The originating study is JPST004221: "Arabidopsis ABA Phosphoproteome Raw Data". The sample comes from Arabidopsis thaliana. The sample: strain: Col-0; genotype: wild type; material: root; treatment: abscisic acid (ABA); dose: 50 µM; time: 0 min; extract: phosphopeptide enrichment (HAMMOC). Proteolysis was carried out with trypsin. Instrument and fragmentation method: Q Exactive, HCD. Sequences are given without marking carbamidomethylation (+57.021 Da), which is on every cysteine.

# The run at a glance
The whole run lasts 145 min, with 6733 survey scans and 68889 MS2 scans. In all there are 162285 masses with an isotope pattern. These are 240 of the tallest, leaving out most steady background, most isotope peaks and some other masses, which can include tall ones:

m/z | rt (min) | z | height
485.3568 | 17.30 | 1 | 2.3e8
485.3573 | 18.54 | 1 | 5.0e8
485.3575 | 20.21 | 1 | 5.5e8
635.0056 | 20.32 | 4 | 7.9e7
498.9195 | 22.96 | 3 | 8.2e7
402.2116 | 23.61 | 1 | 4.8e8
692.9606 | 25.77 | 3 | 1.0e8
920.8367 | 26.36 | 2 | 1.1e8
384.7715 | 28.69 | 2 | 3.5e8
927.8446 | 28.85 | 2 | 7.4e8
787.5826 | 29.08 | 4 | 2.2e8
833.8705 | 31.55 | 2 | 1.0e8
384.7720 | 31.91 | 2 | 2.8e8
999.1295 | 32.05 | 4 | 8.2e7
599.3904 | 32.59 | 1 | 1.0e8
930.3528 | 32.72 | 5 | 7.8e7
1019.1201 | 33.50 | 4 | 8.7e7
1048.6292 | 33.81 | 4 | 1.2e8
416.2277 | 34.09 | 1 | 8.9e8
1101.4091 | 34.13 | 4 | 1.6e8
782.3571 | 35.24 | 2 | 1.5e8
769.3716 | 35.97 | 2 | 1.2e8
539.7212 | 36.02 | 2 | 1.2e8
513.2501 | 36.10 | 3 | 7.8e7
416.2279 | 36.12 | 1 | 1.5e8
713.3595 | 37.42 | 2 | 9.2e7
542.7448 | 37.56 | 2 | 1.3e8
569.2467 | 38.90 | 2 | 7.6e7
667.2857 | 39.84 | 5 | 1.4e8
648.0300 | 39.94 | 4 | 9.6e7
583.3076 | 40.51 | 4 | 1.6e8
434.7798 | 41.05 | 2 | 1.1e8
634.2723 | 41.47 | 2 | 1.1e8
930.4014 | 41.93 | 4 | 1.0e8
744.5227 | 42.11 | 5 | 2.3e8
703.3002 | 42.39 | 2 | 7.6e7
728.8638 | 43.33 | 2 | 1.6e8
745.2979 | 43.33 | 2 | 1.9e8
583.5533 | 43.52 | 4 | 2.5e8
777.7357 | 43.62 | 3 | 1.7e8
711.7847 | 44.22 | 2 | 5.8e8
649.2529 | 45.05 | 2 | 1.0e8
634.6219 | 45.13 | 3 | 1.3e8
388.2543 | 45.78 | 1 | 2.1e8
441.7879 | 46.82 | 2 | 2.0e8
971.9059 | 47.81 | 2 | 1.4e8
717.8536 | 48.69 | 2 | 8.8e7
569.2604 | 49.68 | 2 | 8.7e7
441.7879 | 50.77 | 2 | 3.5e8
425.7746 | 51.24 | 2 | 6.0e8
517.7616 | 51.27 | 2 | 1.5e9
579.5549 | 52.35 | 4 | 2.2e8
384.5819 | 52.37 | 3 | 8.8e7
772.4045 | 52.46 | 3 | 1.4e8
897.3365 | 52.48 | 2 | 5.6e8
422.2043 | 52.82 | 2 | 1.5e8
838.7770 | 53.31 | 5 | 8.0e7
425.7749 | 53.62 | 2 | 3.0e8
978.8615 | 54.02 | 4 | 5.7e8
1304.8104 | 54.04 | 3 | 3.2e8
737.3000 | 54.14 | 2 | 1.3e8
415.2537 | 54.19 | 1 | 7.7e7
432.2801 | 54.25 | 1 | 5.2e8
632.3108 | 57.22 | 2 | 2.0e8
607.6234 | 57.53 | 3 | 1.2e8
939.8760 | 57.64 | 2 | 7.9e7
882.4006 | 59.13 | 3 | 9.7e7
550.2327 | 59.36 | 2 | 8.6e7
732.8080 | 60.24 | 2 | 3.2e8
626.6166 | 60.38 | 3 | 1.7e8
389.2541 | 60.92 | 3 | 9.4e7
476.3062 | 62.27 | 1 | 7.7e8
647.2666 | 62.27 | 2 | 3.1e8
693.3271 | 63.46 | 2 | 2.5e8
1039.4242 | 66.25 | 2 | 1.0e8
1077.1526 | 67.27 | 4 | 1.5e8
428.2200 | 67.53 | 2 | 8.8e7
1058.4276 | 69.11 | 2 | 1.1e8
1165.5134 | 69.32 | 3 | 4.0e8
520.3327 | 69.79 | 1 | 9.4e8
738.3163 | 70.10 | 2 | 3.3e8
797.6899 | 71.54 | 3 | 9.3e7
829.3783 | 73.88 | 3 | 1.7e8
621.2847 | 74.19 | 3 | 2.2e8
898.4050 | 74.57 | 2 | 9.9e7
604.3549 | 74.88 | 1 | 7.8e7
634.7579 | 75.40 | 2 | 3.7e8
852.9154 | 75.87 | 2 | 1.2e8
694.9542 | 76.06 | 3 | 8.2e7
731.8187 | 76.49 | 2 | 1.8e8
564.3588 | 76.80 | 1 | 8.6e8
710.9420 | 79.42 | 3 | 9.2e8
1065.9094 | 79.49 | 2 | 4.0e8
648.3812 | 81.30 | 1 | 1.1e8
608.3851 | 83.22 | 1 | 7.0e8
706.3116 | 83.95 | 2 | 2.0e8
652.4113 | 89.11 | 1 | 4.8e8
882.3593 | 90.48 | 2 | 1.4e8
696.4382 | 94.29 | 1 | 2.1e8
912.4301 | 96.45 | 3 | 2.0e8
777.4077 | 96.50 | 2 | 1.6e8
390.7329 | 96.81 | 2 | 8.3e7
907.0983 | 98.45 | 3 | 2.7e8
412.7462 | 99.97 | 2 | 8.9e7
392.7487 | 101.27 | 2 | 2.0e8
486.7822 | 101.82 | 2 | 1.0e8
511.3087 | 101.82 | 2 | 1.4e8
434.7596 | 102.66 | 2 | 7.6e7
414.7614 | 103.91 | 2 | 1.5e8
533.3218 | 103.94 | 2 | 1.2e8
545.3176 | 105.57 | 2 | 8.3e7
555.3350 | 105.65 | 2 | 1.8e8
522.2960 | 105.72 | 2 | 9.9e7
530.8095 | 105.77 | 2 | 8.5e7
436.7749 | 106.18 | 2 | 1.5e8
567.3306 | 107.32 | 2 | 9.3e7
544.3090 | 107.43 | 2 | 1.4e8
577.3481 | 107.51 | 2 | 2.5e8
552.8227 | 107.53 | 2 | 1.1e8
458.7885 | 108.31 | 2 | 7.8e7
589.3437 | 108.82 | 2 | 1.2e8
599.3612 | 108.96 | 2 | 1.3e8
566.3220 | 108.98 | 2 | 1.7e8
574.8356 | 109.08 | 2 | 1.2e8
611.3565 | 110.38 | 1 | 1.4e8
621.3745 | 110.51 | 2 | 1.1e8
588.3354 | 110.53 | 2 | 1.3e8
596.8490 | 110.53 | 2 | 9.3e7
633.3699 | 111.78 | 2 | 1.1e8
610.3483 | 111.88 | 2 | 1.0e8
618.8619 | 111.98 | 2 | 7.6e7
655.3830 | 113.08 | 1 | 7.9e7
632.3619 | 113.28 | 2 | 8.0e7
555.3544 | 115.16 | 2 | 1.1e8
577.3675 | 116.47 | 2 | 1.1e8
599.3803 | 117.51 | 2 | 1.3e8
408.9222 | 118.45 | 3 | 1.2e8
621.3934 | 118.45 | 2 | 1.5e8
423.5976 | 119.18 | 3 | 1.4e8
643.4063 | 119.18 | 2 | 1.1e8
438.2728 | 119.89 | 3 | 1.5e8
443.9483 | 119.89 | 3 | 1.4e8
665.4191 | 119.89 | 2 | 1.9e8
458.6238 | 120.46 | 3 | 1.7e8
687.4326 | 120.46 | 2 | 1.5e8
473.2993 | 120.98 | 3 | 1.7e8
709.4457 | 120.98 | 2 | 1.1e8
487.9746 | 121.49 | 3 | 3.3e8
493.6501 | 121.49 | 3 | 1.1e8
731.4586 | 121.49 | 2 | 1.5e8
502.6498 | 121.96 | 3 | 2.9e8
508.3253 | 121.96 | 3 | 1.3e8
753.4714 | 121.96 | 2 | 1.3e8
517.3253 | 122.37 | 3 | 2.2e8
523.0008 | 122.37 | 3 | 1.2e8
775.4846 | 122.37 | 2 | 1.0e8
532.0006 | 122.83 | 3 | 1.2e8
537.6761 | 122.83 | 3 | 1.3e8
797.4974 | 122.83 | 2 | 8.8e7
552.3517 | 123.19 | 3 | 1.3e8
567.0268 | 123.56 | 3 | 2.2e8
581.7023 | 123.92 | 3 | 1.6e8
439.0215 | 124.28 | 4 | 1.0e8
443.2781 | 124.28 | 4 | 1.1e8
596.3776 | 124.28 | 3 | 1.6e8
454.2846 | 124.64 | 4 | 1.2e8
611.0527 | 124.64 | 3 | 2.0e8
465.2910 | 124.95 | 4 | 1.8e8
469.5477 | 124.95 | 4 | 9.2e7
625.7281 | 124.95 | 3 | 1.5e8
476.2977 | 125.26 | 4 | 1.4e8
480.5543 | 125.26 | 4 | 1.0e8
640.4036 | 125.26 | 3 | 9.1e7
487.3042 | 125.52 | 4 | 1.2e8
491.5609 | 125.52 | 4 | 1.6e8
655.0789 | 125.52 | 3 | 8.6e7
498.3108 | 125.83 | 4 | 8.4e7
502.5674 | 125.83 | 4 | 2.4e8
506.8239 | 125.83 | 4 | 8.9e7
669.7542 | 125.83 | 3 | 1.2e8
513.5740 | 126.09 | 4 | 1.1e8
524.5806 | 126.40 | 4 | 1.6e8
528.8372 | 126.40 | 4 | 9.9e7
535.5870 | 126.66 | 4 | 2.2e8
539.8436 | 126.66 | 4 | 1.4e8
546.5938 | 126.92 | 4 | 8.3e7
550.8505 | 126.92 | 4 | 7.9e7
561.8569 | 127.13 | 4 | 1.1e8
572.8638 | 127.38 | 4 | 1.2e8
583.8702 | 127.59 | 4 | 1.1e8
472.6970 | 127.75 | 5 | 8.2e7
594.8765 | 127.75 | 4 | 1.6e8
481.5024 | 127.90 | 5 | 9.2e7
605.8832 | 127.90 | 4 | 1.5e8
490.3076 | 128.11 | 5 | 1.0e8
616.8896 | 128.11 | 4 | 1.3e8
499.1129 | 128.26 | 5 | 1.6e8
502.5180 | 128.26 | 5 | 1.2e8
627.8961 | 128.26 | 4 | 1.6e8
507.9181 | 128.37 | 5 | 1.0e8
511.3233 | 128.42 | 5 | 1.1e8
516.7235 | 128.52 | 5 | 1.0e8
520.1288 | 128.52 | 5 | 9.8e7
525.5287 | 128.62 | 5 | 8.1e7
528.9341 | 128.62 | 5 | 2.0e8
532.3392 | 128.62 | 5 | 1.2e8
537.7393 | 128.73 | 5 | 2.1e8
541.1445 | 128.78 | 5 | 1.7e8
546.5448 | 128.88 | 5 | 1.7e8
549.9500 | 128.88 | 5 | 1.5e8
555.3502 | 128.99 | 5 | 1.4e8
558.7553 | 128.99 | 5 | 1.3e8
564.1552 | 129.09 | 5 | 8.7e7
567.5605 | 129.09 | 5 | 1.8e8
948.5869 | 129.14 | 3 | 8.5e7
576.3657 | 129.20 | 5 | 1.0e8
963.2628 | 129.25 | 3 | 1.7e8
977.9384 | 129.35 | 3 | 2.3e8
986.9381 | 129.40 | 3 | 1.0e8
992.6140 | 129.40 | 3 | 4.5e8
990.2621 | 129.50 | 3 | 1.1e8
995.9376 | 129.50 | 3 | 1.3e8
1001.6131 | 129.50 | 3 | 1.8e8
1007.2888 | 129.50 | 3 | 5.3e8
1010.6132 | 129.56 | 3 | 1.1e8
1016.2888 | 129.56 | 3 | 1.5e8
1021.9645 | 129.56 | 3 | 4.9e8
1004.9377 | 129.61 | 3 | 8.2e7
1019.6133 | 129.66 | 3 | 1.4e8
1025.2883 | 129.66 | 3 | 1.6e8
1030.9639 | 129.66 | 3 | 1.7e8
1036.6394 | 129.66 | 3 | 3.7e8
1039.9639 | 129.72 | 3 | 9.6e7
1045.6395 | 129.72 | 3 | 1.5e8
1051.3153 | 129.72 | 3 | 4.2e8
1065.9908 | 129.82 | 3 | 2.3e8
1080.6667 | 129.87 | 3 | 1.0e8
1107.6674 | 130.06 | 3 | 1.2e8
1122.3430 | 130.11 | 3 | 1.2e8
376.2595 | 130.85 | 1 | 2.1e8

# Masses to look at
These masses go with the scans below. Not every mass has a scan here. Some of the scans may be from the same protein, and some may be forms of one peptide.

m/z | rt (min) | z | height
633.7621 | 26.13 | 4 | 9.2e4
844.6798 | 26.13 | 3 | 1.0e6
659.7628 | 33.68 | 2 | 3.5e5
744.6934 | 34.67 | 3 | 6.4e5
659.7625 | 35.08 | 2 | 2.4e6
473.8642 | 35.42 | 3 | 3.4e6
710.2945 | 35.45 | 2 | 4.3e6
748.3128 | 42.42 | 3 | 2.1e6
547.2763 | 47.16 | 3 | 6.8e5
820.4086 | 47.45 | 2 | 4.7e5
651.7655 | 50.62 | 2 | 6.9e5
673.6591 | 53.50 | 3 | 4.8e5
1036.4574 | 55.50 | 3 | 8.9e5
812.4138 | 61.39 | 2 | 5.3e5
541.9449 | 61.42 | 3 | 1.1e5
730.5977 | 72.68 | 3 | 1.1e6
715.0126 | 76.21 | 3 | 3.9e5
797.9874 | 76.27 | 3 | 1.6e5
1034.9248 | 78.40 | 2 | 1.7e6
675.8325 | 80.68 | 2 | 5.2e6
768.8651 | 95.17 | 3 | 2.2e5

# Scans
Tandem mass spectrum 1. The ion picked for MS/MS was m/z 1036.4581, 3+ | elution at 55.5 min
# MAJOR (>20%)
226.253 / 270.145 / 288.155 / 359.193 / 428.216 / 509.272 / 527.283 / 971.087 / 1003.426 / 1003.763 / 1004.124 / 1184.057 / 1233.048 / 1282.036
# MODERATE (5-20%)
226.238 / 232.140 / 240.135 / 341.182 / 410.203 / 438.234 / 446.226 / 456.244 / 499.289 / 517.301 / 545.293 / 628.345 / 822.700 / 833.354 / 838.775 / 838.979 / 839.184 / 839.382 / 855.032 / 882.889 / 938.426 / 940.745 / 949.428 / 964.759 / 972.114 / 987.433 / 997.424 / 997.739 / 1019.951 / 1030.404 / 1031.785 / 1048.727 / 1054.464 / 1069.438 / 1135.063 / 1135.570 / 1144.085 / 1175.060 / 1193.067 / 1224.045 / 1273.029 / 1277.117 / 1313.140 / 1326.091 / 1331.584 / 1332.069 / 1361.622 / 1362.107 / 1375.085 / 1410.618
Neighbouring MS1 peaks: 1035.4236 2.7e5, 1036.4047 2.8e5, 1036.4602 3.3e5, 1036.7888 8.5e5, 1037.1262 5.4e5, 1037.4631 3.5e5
Sequences that fit:
- SSIASVPITDT[Phospho]THVKSETGS[Phospho]PRHSSS[Phospho]AK (tentative)
- SSIASVPITDT[Phospho]THVKS[Phospho]ETGSPRHSSS[Phospho]AK (doubtful)
- SSIASVPIT[Phospho]DTTHVKSETGS[Phospho]PRHSSS[Phospho]AK (doubtful)
- SSIASVPITDT[Phospho]T[Phospho]HVKSETGSPRHSSS[Phospho]AK (doubtful)
Same sequence; the site is what is uncertain.
From: Protein SPIRRIG (SPI, F4HZB2), if the peptide is right
Annotation, assuming the first: 1282.036 -> y22++, 1233.048 -> y22-H3PO4++, 527.283 -> b6-H2O, 270.145 -> b3-H2O, 359.193 -> b4, 428.216 -> b5-H2O, 288.155 -> b3, 1375.085 -> y24++, 1326.091 -> y24-H3PO4++, 545.293 -> b6, 949.428 -> y8, 1362.107 -> b25++, 446.226 -> b5, 1361.622 -> y25-H3PO4++, 1273.029 -> y22-H2O++, 341.182 -> b4-H2O, 517.301 -> a6, 940.745 -> y25+++

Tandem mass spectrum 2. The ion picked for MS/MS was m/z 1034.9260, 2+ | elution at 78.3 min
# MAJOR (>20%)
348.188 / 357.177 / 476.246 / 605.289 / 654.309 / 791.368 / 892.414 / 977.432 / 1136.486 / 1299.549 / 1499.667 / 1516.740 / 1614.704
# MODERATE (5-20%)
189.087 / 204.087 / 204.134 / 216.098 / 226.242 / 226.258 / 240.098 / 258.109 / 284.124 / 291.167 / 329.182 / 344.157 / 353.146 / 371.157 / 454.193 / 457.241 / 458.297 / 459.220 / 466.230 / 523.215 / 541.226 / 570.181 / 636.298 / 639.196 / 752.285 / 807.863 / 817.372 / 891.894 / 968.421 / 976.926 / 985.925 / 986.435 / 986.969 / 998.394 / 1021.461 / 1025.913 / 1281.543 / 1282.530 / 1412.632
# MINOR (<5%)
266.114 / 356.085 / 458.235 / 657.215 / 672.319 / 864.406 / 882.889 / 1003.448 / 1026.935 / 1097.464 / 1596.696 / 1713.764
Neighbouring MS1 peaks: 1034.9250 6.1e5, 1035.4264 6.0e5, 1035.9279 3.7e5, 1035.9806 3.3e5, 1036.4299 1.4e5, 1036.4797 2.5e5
Sequences that fit:
- TSS[Phospho]VDSIYDETWEQGSGK (fairly confident)
From: Protein SPIRRIG (SPI, F4HZB2)
Annotation: 1299.549 -> y11, 1614.704 -> y14, 1136.486 -> y10, 892.414 -> y8, 605.289 -> y6, 348.188 -> y4, 791.368 -> y7, 476.246 -> y5, 357.177 -> b4-H3PO4, 1499.667 -> y13, 1412.632 -> y12, 258.109 -> b3-H3PO4, 1021.461 -> y9, 570.181 -> b5, 204.134 -> y2, 189.087 -> b2, 291.167 -> y3, 891.894 -> y16-H3PO4++, 752.285 -> b7-H2O, 459.220 -> y5-NH3, 1025.913 -> prec-H2O++, 1282.530 -> y11-NH3, 1281.543 -> y11-H2O, 657.215 -> b6, 1596.696 -> y14-H2O, 1713.764 -> y15, 356.085 -> b3, 1003.448 -> y9-H2O, 458.235 -> y5-H2O, 672.319 -> b7-H3PO4

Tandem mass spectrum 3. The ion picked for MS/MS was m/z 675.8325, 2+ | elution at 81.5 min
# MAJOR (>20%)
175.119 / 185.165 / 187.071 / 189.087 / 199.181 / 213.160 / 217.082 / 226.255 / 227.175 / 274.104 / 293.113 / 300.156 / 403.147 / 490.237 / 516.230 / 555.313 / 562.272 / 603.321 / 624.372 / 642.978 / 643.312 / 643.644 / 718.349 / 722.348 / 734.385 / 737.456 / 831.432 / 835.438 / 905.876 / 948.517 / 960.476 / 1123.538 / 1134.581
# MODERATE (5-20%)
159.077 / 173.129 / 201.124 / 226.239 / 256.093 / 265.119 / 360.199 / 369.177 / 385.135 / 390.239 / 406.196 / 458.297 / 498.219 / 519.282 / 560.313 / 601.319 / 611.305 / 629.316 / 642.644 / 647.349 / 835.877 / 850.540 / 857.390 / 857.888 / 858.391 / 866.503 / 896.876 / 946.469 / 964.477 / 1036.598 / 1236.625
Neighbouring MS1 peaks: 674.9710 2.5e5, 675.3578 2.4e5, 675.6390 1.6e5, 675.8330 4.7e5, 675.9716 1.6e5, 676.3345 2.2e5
Sequences that fit:
- SEGELLPS[Phospho]PTLK (confident)
From: Probable serine/threonine-protein kinase PBL18 (PBL18, Q5XF79)
Annotation: 722.348 -> y6, 624.372 -> y6-H3PO4, 835.438 -> y7, 217.082 -> b2, 274.104 -> b3, 189.087 -> a2, 516.230 -> b5, 1134.581 -> y10, 948.517 -> y8, 403.147 -> b4, 300.156 -> int. GEL, 737.456 -> y7-H3PO4, 629.316 -> b6, 850.540 -> y8-H3PO4, 458.297 -> y4, 498.219 -> b5-H2O, 385.135 -> b4-H2O, 611.305 -> b6-H2O, 256.093 -> b3-H2O, 1036.598 -> y10-H3PO4, 601.319 -> a6
Probably mixed in: LLYELDLSNNR (2+, m/z 675.36): 175.119 -> y1, 227.175 -> b2, 390.239 -> b3, 490.237 -> y4, 519.282 -> b4, 603.321 -> y5, 718.349 -> y6, 831.432 -> y7, 960.476 -> y8, 1123.538 -> y9, 1236.625 -> y10

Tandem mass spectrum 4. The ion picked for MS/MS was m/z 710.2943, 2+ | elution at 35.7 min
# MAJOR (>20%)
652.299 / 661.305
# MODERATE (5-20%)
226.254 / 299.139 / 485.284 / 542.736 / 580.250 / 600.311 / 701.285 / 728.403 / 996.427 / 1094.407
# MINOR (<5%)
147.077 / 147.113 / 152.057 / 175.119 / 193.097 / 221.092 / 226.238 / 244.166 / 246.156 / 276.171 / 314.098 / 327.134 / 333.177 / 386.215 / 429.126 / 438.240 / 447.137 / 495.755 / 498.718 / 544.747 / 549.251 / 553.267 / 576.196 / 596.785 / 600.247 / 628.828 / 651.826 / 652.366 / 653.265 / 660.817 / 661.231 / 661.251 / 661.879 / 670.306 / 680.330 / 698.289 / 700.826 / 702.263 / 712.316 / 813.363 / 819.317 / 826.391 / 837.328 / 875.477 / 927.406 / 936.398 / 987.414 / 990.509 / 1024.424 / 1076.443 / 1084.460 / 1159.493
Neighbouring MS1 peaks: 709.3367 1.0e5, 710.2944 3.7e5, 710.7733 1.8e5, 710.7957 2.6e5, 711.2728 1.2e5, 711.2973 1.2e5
Sequences that fit:
- ESDDFKDVAS[Phospho]AR (confident)
From: Protein SPIRRIG (SPI, F4HZB2)
Annotation: 661.305 -> prec-H3PO4++, 701.285 -> prec-H2O++, 600.311 -> y6-H3PO4, 728.403 -> y7-H3PO4, 485.284 -> y5-H3PO4, 386.215 -> y4-H3PO4, 246.156 -> y2, 438.240 -> y8-H3PO4++, 553.267 -> y10-H3PO4++, 596.785 -> y11-H3PO4++, 495.755 -> y9-H3PO4++, 875.477 -> y8-H3PO4, 429.126 -> b4-H2O, 175.119 -> y1, 837.328 -> b7, 447.137 -> b4, 819.317 -> b7-H2O, 698.289 -> y6, 576.196 -> b5-H2O, 826.391 -> y7, 314.098 -> b3-H2O, 936.398 -> b8, 544.747 -> y9++, 276.171 -> int. FK, 990.509 -> y9-H3PO4

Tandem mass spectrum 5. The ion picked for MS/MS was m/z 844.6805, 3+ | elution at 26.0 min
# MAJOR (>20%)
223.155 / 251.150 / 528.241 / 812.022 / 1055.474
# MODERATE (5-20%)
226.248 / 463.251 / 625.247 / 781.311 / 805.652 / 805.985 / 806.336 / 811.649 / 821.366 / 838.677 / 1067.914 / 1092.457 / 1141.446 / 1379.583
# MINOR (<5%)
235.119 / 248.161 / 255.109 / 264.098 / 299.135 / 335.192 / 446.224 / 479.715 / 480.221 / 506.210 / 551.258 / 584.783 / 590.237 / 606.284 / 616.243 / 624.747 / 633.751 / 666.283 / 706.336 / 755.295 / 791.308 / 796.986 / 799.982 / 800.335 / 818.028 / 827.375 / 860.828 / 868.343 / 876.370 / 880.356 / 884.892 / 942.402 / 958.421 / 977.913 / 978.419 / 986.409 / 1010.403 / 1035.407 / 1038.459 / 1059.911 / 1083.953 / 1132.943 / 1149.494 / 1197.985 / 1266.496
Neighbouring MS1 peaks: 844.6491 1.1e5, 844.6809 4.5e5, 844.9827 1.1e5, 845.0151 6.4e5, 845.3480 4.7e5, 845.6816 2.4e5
Sequences that fit:
- HINDADDSGS[Phospho]QGSLPHDQDQSTK (fairly confident)
- HINDADDSGSQGS[Phospho]LPHDQDQSTK (doubtful)
- HINDADDS[Phospho]GSQGSLPHDQDQSTK (doubtful)
Same sequence; the site is what is uncertain.
From: Protein SPIRRIG (SPI, F4HZB2)
Annotation, assuming the first: 812.022 -> prec-H3PO4+++, 1055.474 -> y9, 223.155 -> a2, 528.241 -> y9++, 251.150 -> b2, 1092.457 -> y21-H3PO4++, 838.677 -> prec-H2O+++, 1141.446 -> y21++, 781.311 -> b7, 821.366 -> y7, 463.251 -> y4, 1379.583 -> b14-H3PO4, 827.375 -> y16-H3PO4++, 480.221 -> b4, 958.421 -> y8, 479.715 -> y8++, 666.283 -> b6, 876.370 -> y16++, 633.751 -> b13-H3PO4++, 706.336 -> y6, 986.409 -> b19-H3PO4++, 978.419 -> y19-H3PO4++ isotope, 551.258 -> b5, 235.119 -> int. PH, 584.783 -> y10++, 1132.943 -> y21-NH3++, 446.224 -> y4-NH3, 248.161 -> y2, 590.237 -> b12-H3PO4++, 942.402 -> y18-H3PO4++, 868.343 -> b8, 884.892 -> y17-H3PO4++, 335.192 -> y3, 977.913 -> y19-H3PO4++, 1197.985 -> y22++, 1266.496 -> b13-H3PO4

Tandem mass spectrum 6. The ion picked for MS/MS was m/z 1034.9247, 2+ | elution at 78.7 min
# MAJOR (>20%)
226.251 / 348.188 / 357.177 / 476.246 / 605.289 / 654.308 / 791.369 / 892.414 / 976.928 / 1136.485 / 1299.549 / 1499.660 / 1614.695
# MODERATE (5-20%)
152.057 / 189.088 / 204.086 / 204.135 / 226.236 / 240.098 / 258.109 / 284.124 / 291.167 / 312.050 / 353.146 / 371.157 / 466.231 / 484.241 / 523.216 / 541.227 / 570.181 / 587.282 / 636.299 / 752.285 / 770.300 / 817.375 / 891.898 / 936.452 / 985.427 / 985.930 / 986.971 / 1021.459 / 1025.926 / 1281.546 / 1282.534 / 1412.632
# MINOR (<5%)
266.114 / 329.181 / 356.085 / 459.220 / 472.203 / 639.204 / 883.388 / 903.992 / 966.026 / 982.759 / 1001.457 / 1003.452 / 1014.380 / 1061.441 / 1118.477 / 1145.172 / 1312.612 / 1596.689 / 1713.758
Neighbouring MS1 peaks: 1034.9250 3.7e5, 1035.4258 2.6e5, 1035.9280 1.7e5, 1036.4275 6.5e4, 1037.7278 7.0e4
Same precursor as scan 2 and at about the same time. Recurring here: that scan's y8, y9, y10, y11, y12, y13, y14 and y15.
Sequences that fit:
- TSS[Phospho]VDSIYDETWEQGSGK (fairly confident)
From: Protein SPIRRIG (SPI, F4HZB2)
Annotation: 1299.549 -> y11, 1136.485 -> y10, 1614.695 -> y14, 1499.660 -> y13, 892.414 -> y8, 605.289 -> y6, 357.177 -> b4-H3PO4, 348.188 -> y4, 476.246 -> y5, 791.369 -> y7, 1021.459 -> y9, 985.930 -> prec-H3PO4++, 258.109 -> b3-H3PO4, 570.181 -> b5, 1412.632 -> y12, 891.898 -> y16-H3PO4++, 204.135 -> y2, 1025.926 -> prec-H2O++, 291.167 -> y3, 189.088 -> b2, 1282.534 -> y11-NH3, 770.300 -> b7, 1281.546 -> y11-H2O, 587.282 -> y6-H2O, 752.285 -> b7-H2O, 1713.758 -> y15, 472.203 -> b5-H3PO4, 1596.689 -> y14-H2O, 639.204 -> b6-H2O, 459.220 -> y5-NH3, 356.085 -> b3, 1118.477 -> y10-H2O, 1003.452 -> y9-H2O

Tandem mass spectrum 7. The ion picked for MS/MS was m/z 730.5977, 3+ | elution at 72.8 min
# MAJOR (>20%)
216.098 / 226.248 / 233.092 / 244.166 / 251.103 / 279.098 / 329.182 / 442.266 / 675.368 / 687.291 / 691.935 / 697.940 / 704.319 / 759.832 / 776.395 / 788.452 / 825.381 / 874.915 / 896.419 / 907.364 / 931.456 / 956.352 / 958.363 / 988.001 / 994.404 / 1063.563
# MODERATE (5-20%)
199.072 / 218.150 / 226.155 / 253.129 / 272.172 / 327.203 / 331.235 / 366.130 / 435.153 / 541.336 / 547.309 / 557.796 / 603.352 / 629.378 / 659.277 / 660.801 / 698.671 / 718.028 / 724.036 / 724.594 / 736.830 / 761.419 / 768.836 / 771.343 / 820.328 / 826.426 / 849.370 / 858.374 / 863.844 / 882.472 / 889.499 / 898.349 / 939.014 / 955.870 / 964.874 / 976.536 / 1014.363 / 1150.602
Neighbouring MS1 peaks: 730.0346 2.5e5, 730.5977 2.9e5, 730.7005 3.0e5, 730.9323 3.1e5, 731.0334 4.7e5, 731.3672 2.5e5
Sequences that fit:
- YDSSS[Phospho]VGS[Phospho]HGDMDDFSVPK (tentative)
- YDSSS[Phospho]VGSHGDMDDFS[Phospho]VPK (doubtful)
Same sequence; the site is what is uncertain.
From: Protein SPIRRIG (SPI, F4HZB2)
Annotation, assuming the first: 244.166 -> y2, 279.098 -> b2, 251.103 -> a2, 907.364 -> y17-H3PO4++, 697.940 -> prec-H3PO4+++, 956.352 -> y17++, 687.291 -> y13-H3PO4++, 964.874 -> y18-H3PO4++, 820.328 -> y15-H3PO4++, 226.155 -> y2-H2O, 724.594 -> prec-H2O+++, 736.830 -> y14-H3PO4++, 366.130 -> b3, 435.153 -> b4-H2O, 863.844 -> y16-H3PO4++
Probably mixed in: LKDFVSAM[Oxidation]ESSSTIQSEIAK (3+, m/z 729.70): 218.150 -> y2, 331.235 -> y3, 547.309 -> y5, 603.352 -> b5, 675.368 -> y6, 761.419 -> b7, 788.452 -> y7, 889.499 -> y8, 976.536 -> y9, 1063.563 -> y10, 1150.602 -> y11

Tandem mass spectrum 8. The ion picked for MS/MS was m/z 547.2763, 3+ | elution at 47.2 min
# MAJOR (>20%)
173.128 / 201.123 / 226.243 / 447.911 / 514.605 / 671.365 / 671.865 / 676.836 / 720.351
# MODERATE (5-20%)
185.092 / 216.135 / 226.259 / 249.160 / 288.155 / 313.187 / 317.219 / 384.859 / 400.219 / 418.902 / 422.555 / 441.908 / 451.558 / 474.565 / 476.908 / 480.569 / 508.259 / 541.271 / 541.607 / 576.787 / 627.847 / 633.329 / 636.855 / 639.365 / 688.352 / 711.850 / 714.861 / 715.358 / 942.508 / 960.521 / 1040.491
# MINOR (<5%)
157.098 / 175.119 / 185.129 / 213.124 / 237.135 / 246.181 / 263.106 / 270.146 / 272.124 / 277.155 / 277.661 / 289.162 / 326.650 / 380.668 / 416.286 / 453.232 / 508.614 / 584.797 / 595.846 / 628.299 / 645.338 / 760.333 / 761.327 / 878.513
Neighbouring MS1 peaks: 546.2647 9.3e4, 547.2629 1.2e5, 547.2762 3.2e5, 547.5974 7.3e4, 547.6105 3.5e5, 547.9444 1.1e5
Sequences that fit:
- SLSPSKPGS[Phospho]GM[Oxidation]VVAVK (fairly confident)
- SLSPS[Phospho]KPGSGM[Oxidation]VVAVK (doubtful)
Same sequence; the site is what is uncertain.
From: Probable serine/threonine-protein kinase PBL18 (PBL18, Q5XF79)
Annotation, assuming the first: 173.128 -> a2, 201.123 -> b2, 720.351 -> y14++, 671.865 -> y14-H3PO4++ isotope, 676.836 -> y13++, 671.365 -> y14-H3PO4++, 627.847 -> y13-H3PO4++, 451.558 -> y13+++, 942.508 -> y10-H3PO4, 288.155 -> b3, 541.607 -> prec-H2O+++ isotope, 480.569 -> y14+++, 313.187 -> int. PSK, 541.271 -> prec-H2O+++, 688.352 -> y14-CH4SO++, 317.219 -> y3, 1040.491 -> y10, 400.219 -> int. SPSK, 216.135 -> int. SK, 185.092 -> int. SP, 584.797 -> y11++, 157.098 -> int. SP-CO, 416.286 -> y4, 270.146 -> b3-H2O, 272.124 -> int. SPS, 246.181 -> y2

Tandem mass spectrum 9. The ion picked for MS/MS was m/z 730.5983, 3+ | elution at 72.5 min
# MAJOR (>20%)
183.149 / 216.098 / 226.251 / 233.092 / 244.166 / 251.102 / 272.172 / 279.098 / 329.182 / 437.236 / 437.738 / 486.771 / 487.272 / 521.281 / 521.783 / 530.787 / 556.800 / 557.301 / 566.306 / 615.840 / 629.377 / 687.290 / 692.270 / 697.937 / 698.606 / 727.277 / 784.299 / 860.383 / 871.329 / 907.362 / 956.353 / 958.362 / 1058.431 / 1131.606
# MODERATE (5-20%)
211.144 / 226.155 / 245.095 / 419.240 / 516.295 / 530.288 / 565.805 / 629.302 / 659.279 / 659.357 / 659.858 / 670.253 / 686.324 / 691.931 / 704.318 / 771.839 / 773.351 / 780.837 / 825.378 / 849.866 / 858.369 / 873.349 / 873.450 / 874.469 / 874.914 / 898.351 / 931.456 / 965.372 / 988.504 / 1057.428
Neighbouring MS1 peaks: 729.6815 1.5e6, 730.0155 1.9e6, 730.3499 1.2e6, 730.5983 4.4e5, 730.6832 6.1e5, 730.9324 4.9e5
Sequences that fit:
- YDSSSVGS[Phospho]HGDMDDFS[Phospho]VPK (doubtful)
- YDSSS[Phospho]VGSHGDMDDFS[Phospho]VPK (doubtful)
- YDSSS[Phospho]VGS[Phospho]HGDMDDFSVPK (doubtful)
- YDSS[Phospho]SVGSHGDMDDFS[Phospho]VPK (doubtful)
Same sequence; the site is what is uncertain.
From: Protein SPIRRIG (SPI, F4HZB2), if the peptide is right
Annotation, assuming the first: 244.166 -> y2, 279.098 -> b2, 251.102 -> a2, 907.362 -> y17-H3PO4++, 956.353 -> y17++, 697.937 -> prec-H3PO4+++, 727.277 -> y13-H3PO4++, 226.155 -> y2-H2O

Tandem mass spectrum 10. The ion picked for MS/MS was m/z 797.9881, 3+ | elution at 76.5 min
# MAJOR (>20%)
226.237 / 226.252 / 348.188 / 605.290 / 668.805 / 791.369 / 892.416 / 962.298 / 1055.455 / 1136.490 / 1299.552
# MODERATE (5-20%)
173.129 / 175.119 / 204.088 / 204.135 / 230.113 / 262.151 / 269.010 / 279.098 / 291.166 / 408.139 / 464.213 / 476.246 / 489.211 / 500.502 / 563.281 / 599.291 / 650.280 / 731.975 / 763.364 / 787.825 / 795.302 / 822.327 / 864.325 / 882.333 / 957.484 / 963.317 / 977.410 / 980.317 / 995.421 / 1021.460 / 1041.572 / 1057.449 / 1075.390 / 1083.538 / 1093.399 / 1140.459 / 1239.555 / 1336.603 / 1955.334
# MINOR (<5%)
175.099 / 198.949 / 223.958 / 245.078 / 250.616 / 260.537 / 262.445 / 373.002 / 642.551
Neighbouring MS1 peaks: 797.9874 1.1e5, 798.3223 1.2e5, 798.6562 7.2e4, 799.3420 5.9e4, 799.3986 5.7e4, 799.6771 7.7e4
Sequences that fit:
- SRTS[Phospho]S[Phospho]VDSIYDETWEQGSGK (doubtful)
- S[Phospho]RTSS[Phospho]VDSIYDETWEQGSGK (doubtful)
- S[Phospho]RTS[Phospho]SVDSIYDETWEQGSGK (doubtful)
- SRT[Phospho]SS[Phospho]VDSIYDETWEQGSGK (doubtful)
Same sequence; the site is what is uncertain.
From: Protein SPIRRIG (SPI, F4HZB2), if the peptide is right
Annotation, assuming the first: 791.369 -> y7, 892.416 -> y8, 962.298 -> b8-H2O, 1136.490 -> y10, 1299.552 -> y11, 348.188 -> y4, 605.290 -> y6, 1021.460 -> y9, 1075.390 -> b9-H2O, 650.280 -> y11++, 476.246 -> y5, 1093.399 -> b9, 204.135 -> y2, 980.317 -> b8, 882.333 -> b8-H3PO4, 995.421 -> b9-H3PO4, 795.302 -> b7-H3PO4, 230.113 -> y5-NH3++, 408.139 -> int. YDE, 291.166 -> y3

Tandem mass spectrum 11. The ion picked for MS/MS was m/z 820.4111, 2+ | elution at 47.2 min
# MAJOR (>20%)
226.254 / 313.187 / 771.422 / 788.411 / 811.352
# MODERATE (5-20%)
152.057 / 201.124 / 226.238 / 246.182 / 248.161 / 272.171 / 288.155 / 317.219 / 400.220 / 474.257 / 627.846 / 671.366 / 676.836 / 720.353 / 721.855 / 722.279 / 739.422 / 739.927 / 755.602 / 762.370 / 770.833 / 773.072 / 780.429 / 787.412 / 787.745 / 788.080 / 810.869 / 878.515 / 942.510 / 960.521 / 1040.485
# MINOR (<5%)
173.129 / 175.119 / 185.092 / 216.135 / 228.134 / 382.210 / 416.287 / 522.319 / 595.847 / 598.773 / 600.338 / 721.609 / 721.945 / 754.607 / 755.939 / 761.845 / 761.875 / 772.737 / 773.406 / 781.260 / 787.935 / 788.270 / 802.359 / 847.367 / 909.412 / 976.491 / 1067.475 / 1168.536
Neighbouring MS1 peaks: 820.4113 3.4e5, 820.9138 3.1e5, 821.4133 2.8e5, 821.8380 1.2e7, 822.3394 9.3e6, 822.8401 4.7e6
Same neutral mass as scan 8, in a different charge state and at about the same time. The peaks in common include scan 8's b2, b3, y2, y3, y4, y10, y13++ and y14++.
Sequences that fit:
- SLSPSKPGS[Phospho]GM[Oxidation]VVAVK (fairly confident)
From: Probable serine/threonine-protein kinase PBL18 (PBL18, Q5XF79)
Annotation: 771.422 -> prec-H3PO4++, 788.411 -> prec-CH4SO++, 313.187 -> int. PSK, 1040.485 -> y10, 942.510 -> y10-H3PO4, 676.836 -> y13++, 720.353 -> y14++, 627.846 -> y13-H3PO4++, 317.219 -> y3, 671.366 -> y14-H3PO4++, 246.182 -> y2, 400.220 -> int. SPSK, 288.155 -> b3, 201.124 -> b2, 976.491 -> y10-CH4SO, 173.129 -> a2, 600.338 -> b6, 416.287 -> y4

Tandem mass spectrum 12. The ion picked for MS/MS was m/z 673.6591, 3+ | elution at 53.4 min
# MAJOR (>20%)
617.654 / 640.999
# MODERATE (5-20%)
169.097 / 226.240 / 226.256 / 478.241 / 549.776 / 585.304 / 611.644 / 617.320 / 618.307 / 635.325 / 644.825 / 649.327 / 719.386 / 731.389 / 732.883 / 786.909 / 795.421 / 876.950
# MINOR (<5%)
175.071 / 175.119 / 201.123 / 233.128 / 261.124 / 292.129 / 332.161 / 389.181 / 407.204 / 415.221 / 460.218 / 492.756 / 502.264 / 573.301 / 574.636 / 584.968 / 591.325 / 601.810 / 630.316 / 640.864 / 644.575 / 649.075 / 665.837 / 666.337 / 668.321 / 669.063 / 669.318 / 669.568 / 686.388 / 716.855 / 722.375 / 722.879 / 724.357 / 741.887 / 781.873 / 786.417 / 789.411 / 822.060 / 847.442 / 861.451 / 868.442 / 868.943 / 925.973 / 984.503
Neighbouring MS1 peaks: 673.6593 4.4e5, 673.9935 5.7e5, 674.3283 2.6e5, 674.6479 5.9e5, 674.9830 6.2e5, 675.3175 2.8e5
Sequences that fit:
- APYQLIHNHQQIAYS[Phospho]R (confident)
From: Probable WRKY transcription factor 39 (WRKY39, Q9SR07)
Annotation: 640.999 -> prec-H3PO4+++, 618.307 -> y10-H3PO4++, 876.950 -> y14-H3PO4++, 731.389 -> y12-H3PO4++, 169.097 -> b2, 795.421 -> y13-H3PO4++, 719.386 -> y6-H3PO4, 549.776 -> y9-H3PO4++, 478.241 -> y4-H3PO4, 601.810 -> b10++, 666.337 -> b11++ isotope, 722.879 -> b12++ isotope, 591.325 -> y5-H3PO4, 665.837 -> b11++, 847.442 -> y7-H3PO4, 233.128 -> int. PY-CO, 722.375 -> b12++, 389.181 -> int. PYQ, 573.301 -> b5, 492.756 -> y8-H3PO4++, 175.119 -> y1, 261.124 -> int. PY, 407.204 -> y3-H3PO4, 460.218 -> b4, 686.388 -> b6, 984.503 -> y8-H3PO4, 332.161 -> b3, 292.129 -> int. YQ, 502.264 -> int. PYQL

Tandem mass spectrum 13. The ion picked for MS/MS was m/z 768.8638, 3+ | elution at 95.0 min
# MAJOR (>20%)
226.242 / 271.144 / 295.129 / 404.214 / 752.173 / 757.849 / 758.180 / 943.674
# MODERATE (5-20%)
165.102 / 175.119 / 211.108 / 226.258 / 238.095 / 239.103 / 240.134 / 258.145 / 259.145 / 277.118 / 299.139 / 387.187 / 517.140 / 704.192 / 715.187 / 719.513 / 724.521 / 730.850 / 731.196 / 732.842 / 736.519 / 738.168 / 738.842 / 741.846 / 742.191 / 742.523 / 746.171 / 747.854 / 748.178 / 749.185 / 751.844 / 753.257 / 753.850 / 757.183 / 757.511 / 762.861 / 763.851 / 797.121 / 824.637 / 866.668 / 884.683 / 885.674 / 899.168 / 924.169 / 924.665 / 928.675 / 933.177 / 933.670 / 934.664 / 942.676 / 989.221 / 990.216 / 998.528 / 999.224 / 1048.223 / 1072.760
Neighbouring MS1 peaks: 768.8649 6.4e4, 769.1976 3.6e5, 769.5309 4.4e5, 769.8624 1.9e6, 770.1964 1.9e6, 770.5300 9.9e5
Sequences that fit: unknown

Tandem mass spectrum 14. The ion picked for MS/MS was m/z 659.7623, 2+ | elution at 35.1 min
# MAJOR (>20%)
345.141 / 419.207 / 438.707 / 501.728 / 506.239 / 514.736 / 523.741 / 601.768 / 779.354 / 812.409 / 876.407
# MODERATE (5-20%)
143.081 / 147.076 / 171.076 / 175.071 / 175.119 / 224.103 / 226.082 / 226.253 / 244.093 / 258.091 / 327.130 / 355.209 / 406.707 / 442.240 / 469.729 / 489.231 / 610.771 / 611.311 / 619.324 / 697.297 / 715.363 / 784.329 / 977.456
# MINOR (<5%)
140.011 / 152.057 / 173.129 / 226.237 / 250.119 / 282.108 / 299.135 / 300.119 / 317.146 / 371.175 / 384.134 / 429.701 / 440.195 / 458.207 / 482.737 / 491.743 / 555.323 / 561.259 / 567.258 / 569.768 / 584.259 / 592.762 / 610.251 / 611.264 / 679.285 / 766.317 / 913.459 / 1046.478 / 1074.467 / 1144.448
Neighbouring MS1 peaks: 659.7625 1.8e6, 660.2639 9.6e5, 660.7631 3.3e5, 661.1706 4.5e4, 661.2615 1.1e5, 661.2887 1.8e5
Sequences that fit:
- SSS[Phospho]TPCLSPM[Oxidation]R (confident)
From: Phosphatidylinositol 4-kinase gamma 5 (PI4KG5, Q9C671)
Annotation: 876.407 -> y7, 438.707 -> y7++, 506.239 -> y4, 523.741 -> y9-H3PO4++, 345.141 -> b4-H3PO4, 419.207 -> y3, 812.409 -> y7-CH4SO, 779.354 -> y6, 175.071 -> b2, 619.324 -> y5, 489.231 -> y8++, 442.240 -> y4-CH4SO, 244.093 -> b3-H3PO4, 175.119 -> y1, 406.707 -> y7-CH4SO++, 977.456 -> y8, 258.091 -> int. PC, 355.209 -> y3-CH4SO, 610.771 -> prec-H3PO4++, 147.076 -> a2, 371.175 -> int. PCL, 913.459 -> y8-CH4SO, 555.323 -> y5-CH4SO, 567.258 -> y10-H3PO4++, 458.207 -> int. PCLS, 1144.448 -> y9, 429.701 -> y7-H2O++, 1046.478 -> y9-H3PO4

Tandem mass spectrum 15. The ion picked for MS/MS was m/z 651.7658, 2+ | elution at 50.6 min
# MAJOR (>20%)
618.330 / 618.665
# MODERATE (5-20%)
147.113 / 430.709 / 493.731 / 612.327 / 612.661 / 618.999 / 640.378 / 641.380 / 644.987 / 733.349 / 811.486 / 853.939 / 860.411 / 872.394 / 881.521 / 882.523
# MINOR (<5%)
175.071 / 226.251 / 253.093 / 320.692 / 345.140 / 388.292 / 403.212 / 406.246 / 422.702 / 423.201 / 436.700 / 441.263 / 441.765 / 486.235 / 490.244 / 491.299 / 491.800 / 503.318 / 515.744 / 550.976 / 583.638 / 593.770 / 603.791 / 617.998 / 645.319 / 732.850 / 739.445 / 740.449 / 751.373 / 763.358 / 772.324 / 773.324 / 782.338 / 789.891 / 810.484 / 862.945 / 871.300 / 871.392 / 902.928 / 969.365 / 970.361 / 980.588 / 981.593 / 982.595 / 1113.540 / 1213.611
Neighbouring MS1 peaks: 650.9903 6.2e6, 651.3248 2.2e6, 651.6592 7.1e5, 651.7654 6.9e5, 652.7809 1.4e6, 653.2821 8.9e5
Compared with scan 14, the neutral mass is about 15.99 Da lighter. Recurring here: that scan's b2. Shifted by that mass, divided by the ion's charge: scan 14's y3 to 403.212, y4 to 490.244, y6 to 763.358, y7 to 860.411, y7++ to 430.709.
Sequences that fit:
- SSST[Phospho]PCLSPMR (tentative)
- SSS[Phospho]TPCLSPMR (doubtful)
Same sequence; the site is what is uncertain.
From: Phosphatidylinositol 4-kinase gamma 5 (PI4KG5, Q9C671)
Annotation, assuming the first: 860.411 -> y7, 430.709 -> y7++, 490.244 -> y4, 515.744 -> y9-H3PO4++, 345.140 -> b4-H3PO4, 403.212 -> y3, 763.358 -> y6, 175.071 -> b2

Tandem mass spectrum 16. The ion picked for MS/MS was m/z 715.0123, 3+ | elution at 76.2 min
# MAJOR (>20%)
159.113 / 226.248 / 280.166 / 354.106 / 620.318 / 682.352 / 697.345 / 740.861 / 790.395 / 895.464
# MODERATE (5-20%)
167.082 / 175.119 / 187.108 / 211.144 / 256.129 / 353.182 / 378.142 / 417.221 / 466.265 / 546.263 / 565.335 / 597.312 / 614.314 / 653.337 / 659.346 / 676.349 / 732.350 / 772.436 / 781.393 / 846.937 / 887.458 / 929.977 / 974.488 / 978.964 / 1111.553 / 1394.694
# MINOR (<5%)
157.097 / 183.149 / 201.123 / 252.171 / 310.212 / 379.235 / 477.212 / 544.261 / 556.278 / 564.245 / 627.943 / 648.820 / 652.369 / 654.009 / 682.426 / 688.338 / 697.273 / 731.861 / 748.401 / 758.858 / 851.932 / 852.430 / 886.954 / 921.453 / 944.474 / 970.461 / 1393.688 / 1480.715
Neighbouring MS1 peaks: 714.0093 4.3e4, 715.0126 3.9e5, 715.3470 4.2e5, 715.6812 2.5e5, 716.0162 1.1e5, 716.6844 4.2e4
Sequences that fit:
- SVS[Phospho]PLVSPANHSDLLENQR (confident)
From: S-type anion channel SLAH2 (SLAH2, Q9ASQ7)
Annotation: 740.861 -> y13++, 682.352 -> prec-H3PO4+++, 790.395 -> y14++, 895.464 -> y16++, 697.345 -> y12++, 159.113 -> a2, 354.106 -> b3, 974.488 -> y8, 846.937 -> y15++, 187.108 -> b2, 256.129 -> b3-H3PO4, 887.458 -> y7, 929.977 -> y17-H3PO4++, 978.964 -> y17++, 597.312 -> y16+++, 772.436 -> y6, 732.350 -> y13-NH3++, 1394.694 -> y12 isotope, 565.335 -> b6-H3PO4, 659.346 -> y5, 211.144 -> int. PL, 781.393 -> y14-H2O++, 353.182 -> b4-H3PO4, 1111.553 -> y9, 175.119 -> y1, 417.221 -> y3, 378.142 -> int. S[Phospho]PL, 546.263 -> y4, 466.265 -> b5-H3PO4, 1393.688 -> y12, 731.861 -> y13-H2O++, 183.149 -> int. PL-CO, 1480.715 -> y13, 564.245 -> b5, 556.278 -> y9++, 648.820 -> y11++, 886.954 -> y16-NH3++, 652.369 -> b7-H3PO4, 310.212 -> int. PLV, 688.338 -> y12-H2O++, 477.212 -> int. VS[Phospho]PL

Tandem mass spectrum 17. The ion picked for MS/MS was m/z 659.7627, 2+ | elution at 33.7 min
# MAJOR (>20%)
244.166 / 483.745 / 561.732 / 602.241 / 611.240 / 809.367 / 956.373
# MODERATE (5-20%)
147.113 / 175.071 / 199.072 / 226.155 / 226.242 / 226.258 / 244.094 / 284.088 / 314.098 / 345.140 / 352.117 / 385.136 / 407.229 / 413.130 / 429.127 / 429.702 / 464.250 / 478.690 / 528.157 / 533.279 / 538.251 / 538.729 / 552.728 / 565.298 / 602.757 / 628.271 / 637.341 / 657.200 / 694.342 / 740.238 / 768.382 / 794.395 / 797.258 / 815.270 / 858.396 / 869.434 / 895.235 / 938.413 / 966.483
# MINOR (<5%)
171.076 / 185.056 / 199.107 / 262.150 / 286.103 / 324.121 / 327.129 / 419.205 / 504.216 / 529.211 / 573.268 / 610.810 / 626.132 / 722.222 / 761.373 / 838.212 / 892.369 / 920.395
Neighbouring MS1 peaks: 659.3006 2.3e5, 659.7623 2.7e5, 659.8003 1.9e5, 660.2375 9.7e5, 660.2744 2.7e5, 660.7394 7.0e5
Sequences that fit:
- SSSTPCLS[Phospho]PM[Oxidation]R (fairly confident)
From: Phosphatidylinositol 4-kinase gamma 5 (PI4KG5, Q9C671)
Annotation: 956.373 -> y7, 478.690 -> y7++, 858.396 -> y7-H3PO4, 345.140 -> b4-H2O, 429.702 -> y7-H3PO4++, 175.071 -> b2, 244.094 -> b3-H2O, 529.211 -> y8++, 892.369 -> y7-CH4SO, 419.205 -> y3

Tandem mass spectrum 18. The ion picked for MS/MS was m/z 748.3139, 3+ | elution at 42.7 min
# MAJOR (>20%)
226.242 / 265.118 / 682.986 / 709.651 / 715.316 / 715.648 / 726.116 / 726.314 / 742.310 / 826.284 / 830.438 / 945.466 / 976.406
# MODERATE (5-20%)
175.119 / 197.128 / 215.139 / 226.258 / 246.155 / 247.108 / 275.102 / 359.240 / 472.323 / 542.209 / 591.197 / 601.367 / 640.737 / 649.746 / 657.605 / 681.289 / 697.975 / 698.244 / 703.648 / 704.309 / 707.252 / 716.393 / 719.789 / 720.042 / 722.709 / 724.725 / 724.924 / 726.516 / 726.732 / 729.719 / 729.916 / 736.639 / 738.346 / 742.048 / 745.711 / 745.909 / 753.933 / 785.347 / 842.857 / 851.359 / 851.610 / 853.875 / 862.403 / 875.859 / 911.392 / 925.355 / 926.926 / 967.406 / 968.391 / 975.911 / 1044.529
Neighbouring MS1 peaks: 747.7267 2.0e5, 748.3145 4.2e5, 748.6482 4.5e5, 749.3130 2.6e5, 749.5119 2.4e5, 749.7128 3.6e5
Sequences that fit:
- EYEDHRSS[Phospho]DVDNDEIIAR (tentative)
- EYEDHRS[Phospho]SDVDNDEIIAR (tentative)
Same sequence; the site is what is uncertain.
From: OVARIAN TUMOR DOMAIN-containing deubiquitinating enzyme 10 (OTU10, Q9LZF7)
Annotation, assuming the first: 742.310 -> prec-H2O+++, 715.648 -> prec-H3PO4+++, 265.118 -> a2, 945.466 -> y8, 830.438 -> y7, 601.367 -> y5, 707.252 -> b11++, 591.197 -> b9-H2O++, 698.244 -> b11-H2O++, 359.240 -> y3, 175.119 -> y1, 853.875 -> y14++, 1044.529 -> y9, 716.393 -> y6, 785.347 -> y13++, 472.323 -> y4, 926.926 -> y16-H3PO4++, 967.406 -> y16-NH3++, 975.911 -> y16++, 275.102 -> b2-H2O, 911.392 -> y15++, 640.737 -> b10-H2O++, 862.403 -> y15-H3PO4++, 246.155 -> y2

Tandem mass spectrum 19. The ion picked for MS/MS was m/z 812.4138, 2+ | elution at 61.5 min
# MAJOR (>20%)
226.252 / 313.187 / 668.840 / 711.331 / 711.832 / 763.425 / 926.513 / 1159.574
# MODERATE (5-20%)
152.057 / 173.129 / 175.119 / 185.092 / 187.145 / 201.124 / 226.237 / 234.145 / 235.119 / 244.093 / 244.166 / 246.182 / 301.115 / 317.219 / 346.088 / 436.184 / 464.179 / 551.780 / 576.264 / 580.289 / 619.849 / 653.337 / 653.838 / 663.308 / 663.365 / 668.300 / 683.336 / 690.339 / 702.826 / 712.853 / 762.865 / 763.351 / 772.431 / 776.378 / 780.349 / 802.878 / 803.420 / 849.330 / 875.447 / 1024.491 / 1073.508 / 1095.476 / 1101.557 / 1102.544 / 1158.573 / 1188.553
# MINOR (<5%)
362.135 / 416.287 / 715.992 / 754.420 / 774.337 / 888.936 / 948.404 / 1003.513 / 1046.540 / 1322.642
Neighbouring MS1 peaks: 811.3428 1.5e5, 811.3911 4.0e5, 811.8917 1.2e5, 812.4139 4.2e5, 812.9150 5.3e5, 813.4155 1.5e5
Relative to scan 8, the neutral mass is about 15.99 Da lighter. The peaks in common include that scan's b2, y2, y3 and y4. Moved by the same mass, divided by the ion's charge: that scan's y10 to 1024.491, y13++ to 668.840.
Sequences that fit:
- SLSPSKPGS[Phospho]GMVVAVK (fairly confident)
From: Probable serine/threonine-protein kinase PBL18 (PBL18, Q5XF79)
Annotation: 763.425 -> prec-H3PO4++, 926.513 -> y10-H3PO4, 313.187 -> int. PSK, 668.840 -> y13++, 1024.491 -> y10, 619.849 -> y13-H3PO4++, 173.129 -> a2, 201.124 -> b2, 317.219 -> y3, 246.182 -> y2, 663.365 -> y14-H3PO4++, 416.287 -> y4
Probably mixed in: DGAGYGPNDAQLDLSK (2+, m/z 810.88): 234.145 -> y2, 244.093 -> b3, 301.115 -> b4, 464.179 -> b5, 1003.513 -> y9

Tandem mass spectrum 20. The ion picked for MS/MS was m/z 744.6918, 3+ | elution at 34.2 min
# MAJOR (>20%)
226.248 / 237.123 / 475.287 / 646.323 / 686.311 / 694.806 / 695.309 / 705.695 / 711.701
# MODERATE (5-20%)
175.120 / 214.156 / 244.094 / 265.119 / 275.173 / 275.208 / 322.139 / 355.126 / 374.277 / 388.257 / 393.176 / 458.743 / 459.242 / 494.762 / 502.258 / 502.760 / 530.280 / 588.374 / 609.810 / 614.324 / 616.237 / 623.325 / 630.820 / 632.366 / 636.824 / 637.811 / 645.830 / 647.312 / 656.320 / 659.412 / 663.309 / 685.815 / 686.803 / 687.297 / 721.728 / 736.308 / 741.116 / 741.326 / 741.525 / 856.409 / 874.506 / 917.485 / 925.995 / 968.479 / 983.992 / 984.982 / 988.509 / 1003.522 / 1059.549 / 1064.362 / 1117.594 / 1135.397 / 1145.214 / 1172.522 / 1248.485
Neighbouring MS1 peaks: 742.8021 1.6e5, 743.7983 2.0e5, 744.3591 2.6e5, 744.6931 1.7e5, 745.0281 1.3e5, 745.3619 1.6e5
Sequences that fit:
- TYGAKPIEGAAASS[Phospho]SQEEVKK with an M+1 precursor (tentative)
- TYGAKPIEGAAASSS[Phospho]QEEVKK with an M+1 precursor (tentative)
- TYGAKPIEGAAAS[Phospho]SSQEEVKK with an M+1 precursor (doubtful)
Same sequence; the site is what is uncertain.
From: Signal recognition particle subunit SRP72 (At1g67680, Q9FXD4)
Annotation, assuming the first: 237.123 -> a2, 711.701 -> prec-H3PO4+++, 686.311 -> y13++, 494.762 -> b10++, 1003.522 -> y9-H3PO4, 530.280 -> b11++, 983.992 -> y19++, 459.242 -> b9++, 275.208 -> y2, 1059.549 -> b11, 988.509 -> b10, 265.119 -> b2, 502.760 -> y9-H3PO4++ isotope, 502.258 -> y9-H3PO4++, 374.277 -> y3, 917.485 -> b9, 458.743 -> y8-H3PO4++, 656.320 -> y19+++, 393.176 -> b4, 1172.522 -> y10, 322.139 -> b3, 632.366 -> y5

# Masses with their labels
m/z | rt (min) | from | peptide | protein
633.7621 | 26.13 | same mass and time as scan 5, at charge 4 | HINDADDSGS[Phospho]QGSLPHDQDQSTK (site uncertain) | SPI
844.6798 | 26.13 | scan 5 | HINDADDSGS[Phospho]QGSLPHDQDQSTK (site uncertain) | SPI
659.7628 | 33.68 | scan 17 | SSSTPCLS[Phospho]PM[Oxidation]R | PI4KG5
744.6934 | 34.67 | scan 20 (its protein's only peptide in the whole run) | TYGAKPIEGAAASS[Phospho]SQEEVKK with an M+1 precursor (site uncertain) | Signal recognition particle subunit SRP72 (Q9FXD4) (rests on one peptide)
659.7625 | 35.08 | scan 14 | SSS[Phospho]TPCLSPM[Oxidation]R | PI4KG5
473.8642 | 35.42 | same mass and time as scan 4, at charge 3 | ESDDFKDVAS[Phospho]AR | SPI
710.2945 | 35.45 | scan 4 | ESDDFKDVAS[Phospho]AR | SPI
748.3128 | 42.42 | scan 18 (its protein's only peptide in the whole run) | EYEDHRSS[Phospho]DVDNDEIIAR (site uncertain) | OTU10 (rests on one peptide)
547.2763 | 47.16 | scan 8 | SLSPSKPGS[Phospho]GM[Oxidation]VVAVK (site uncertain) | PBL18
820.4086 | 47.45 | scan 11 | SLSPSKPGS[Phospho]GM[Oxidation]VVAVK | PBL18
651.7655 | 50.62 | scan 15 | SSST[Phospho]PCLSPMR (site uncertain) | PI4KG5
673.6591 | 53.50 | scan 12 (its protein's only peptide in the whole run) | APYQLIHNHQQIAYS[Phospho]R | WRKY39 (rests on one peptide)
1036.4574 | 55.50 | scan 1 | SSIASVPITDT[Phospho]THVKSETGS[Phospho]PRHSSS[Phospho]AK (only a guess) | SPI, if the peptide is right
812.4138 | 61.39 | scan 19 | SLSPSKPGS[Phospho]GMVVAVK | PBL18
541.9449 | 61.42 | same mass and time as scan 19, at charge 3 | SLSPSKPGS[Phospho]GMVVAVK | PBL18
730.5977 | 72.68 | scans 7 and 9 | YDSSS[Phospho]VGS[Phospho]HGDMDDFSVPK (site uncertain) | SPI
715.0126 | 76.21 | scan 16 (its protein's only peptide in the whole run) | SVS[Phospho]PLVSPANHSDLLENQR | SLAH2 (rests on one peptide)
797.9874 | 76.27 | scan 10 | SRTS[Phospho]S[Phospho]VDSIYDETWEQGSGK (only a guess) | SPI, if the peptide is right
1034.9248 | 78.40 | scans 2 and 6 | TSS[Phospho]VDSIYDETWEQGSGK | SPI
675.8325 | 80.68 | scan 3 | SEGELLPS[Phospho]PTLK | PBL18
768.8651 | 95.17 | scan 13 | unknown | -

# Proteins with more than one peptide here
- Scans 2, 4, 5, 6 and 7: 4 peptides of Protein SPIRRIG (SPI, F4HZB2). These scans cover residues 473-490, 1525-1543, 1954-1976 and 2668-2679 of its 3601 residues. Scans 1, 9 and 10 may belong here too.
- Scans 3, 8, 11 and 19: 2 peptides of Probable serine/threonine-protein kinase PBL18 (PBL18, Q5XF79). These scans cover residues 59-70 and 107-122 of its 387 residues.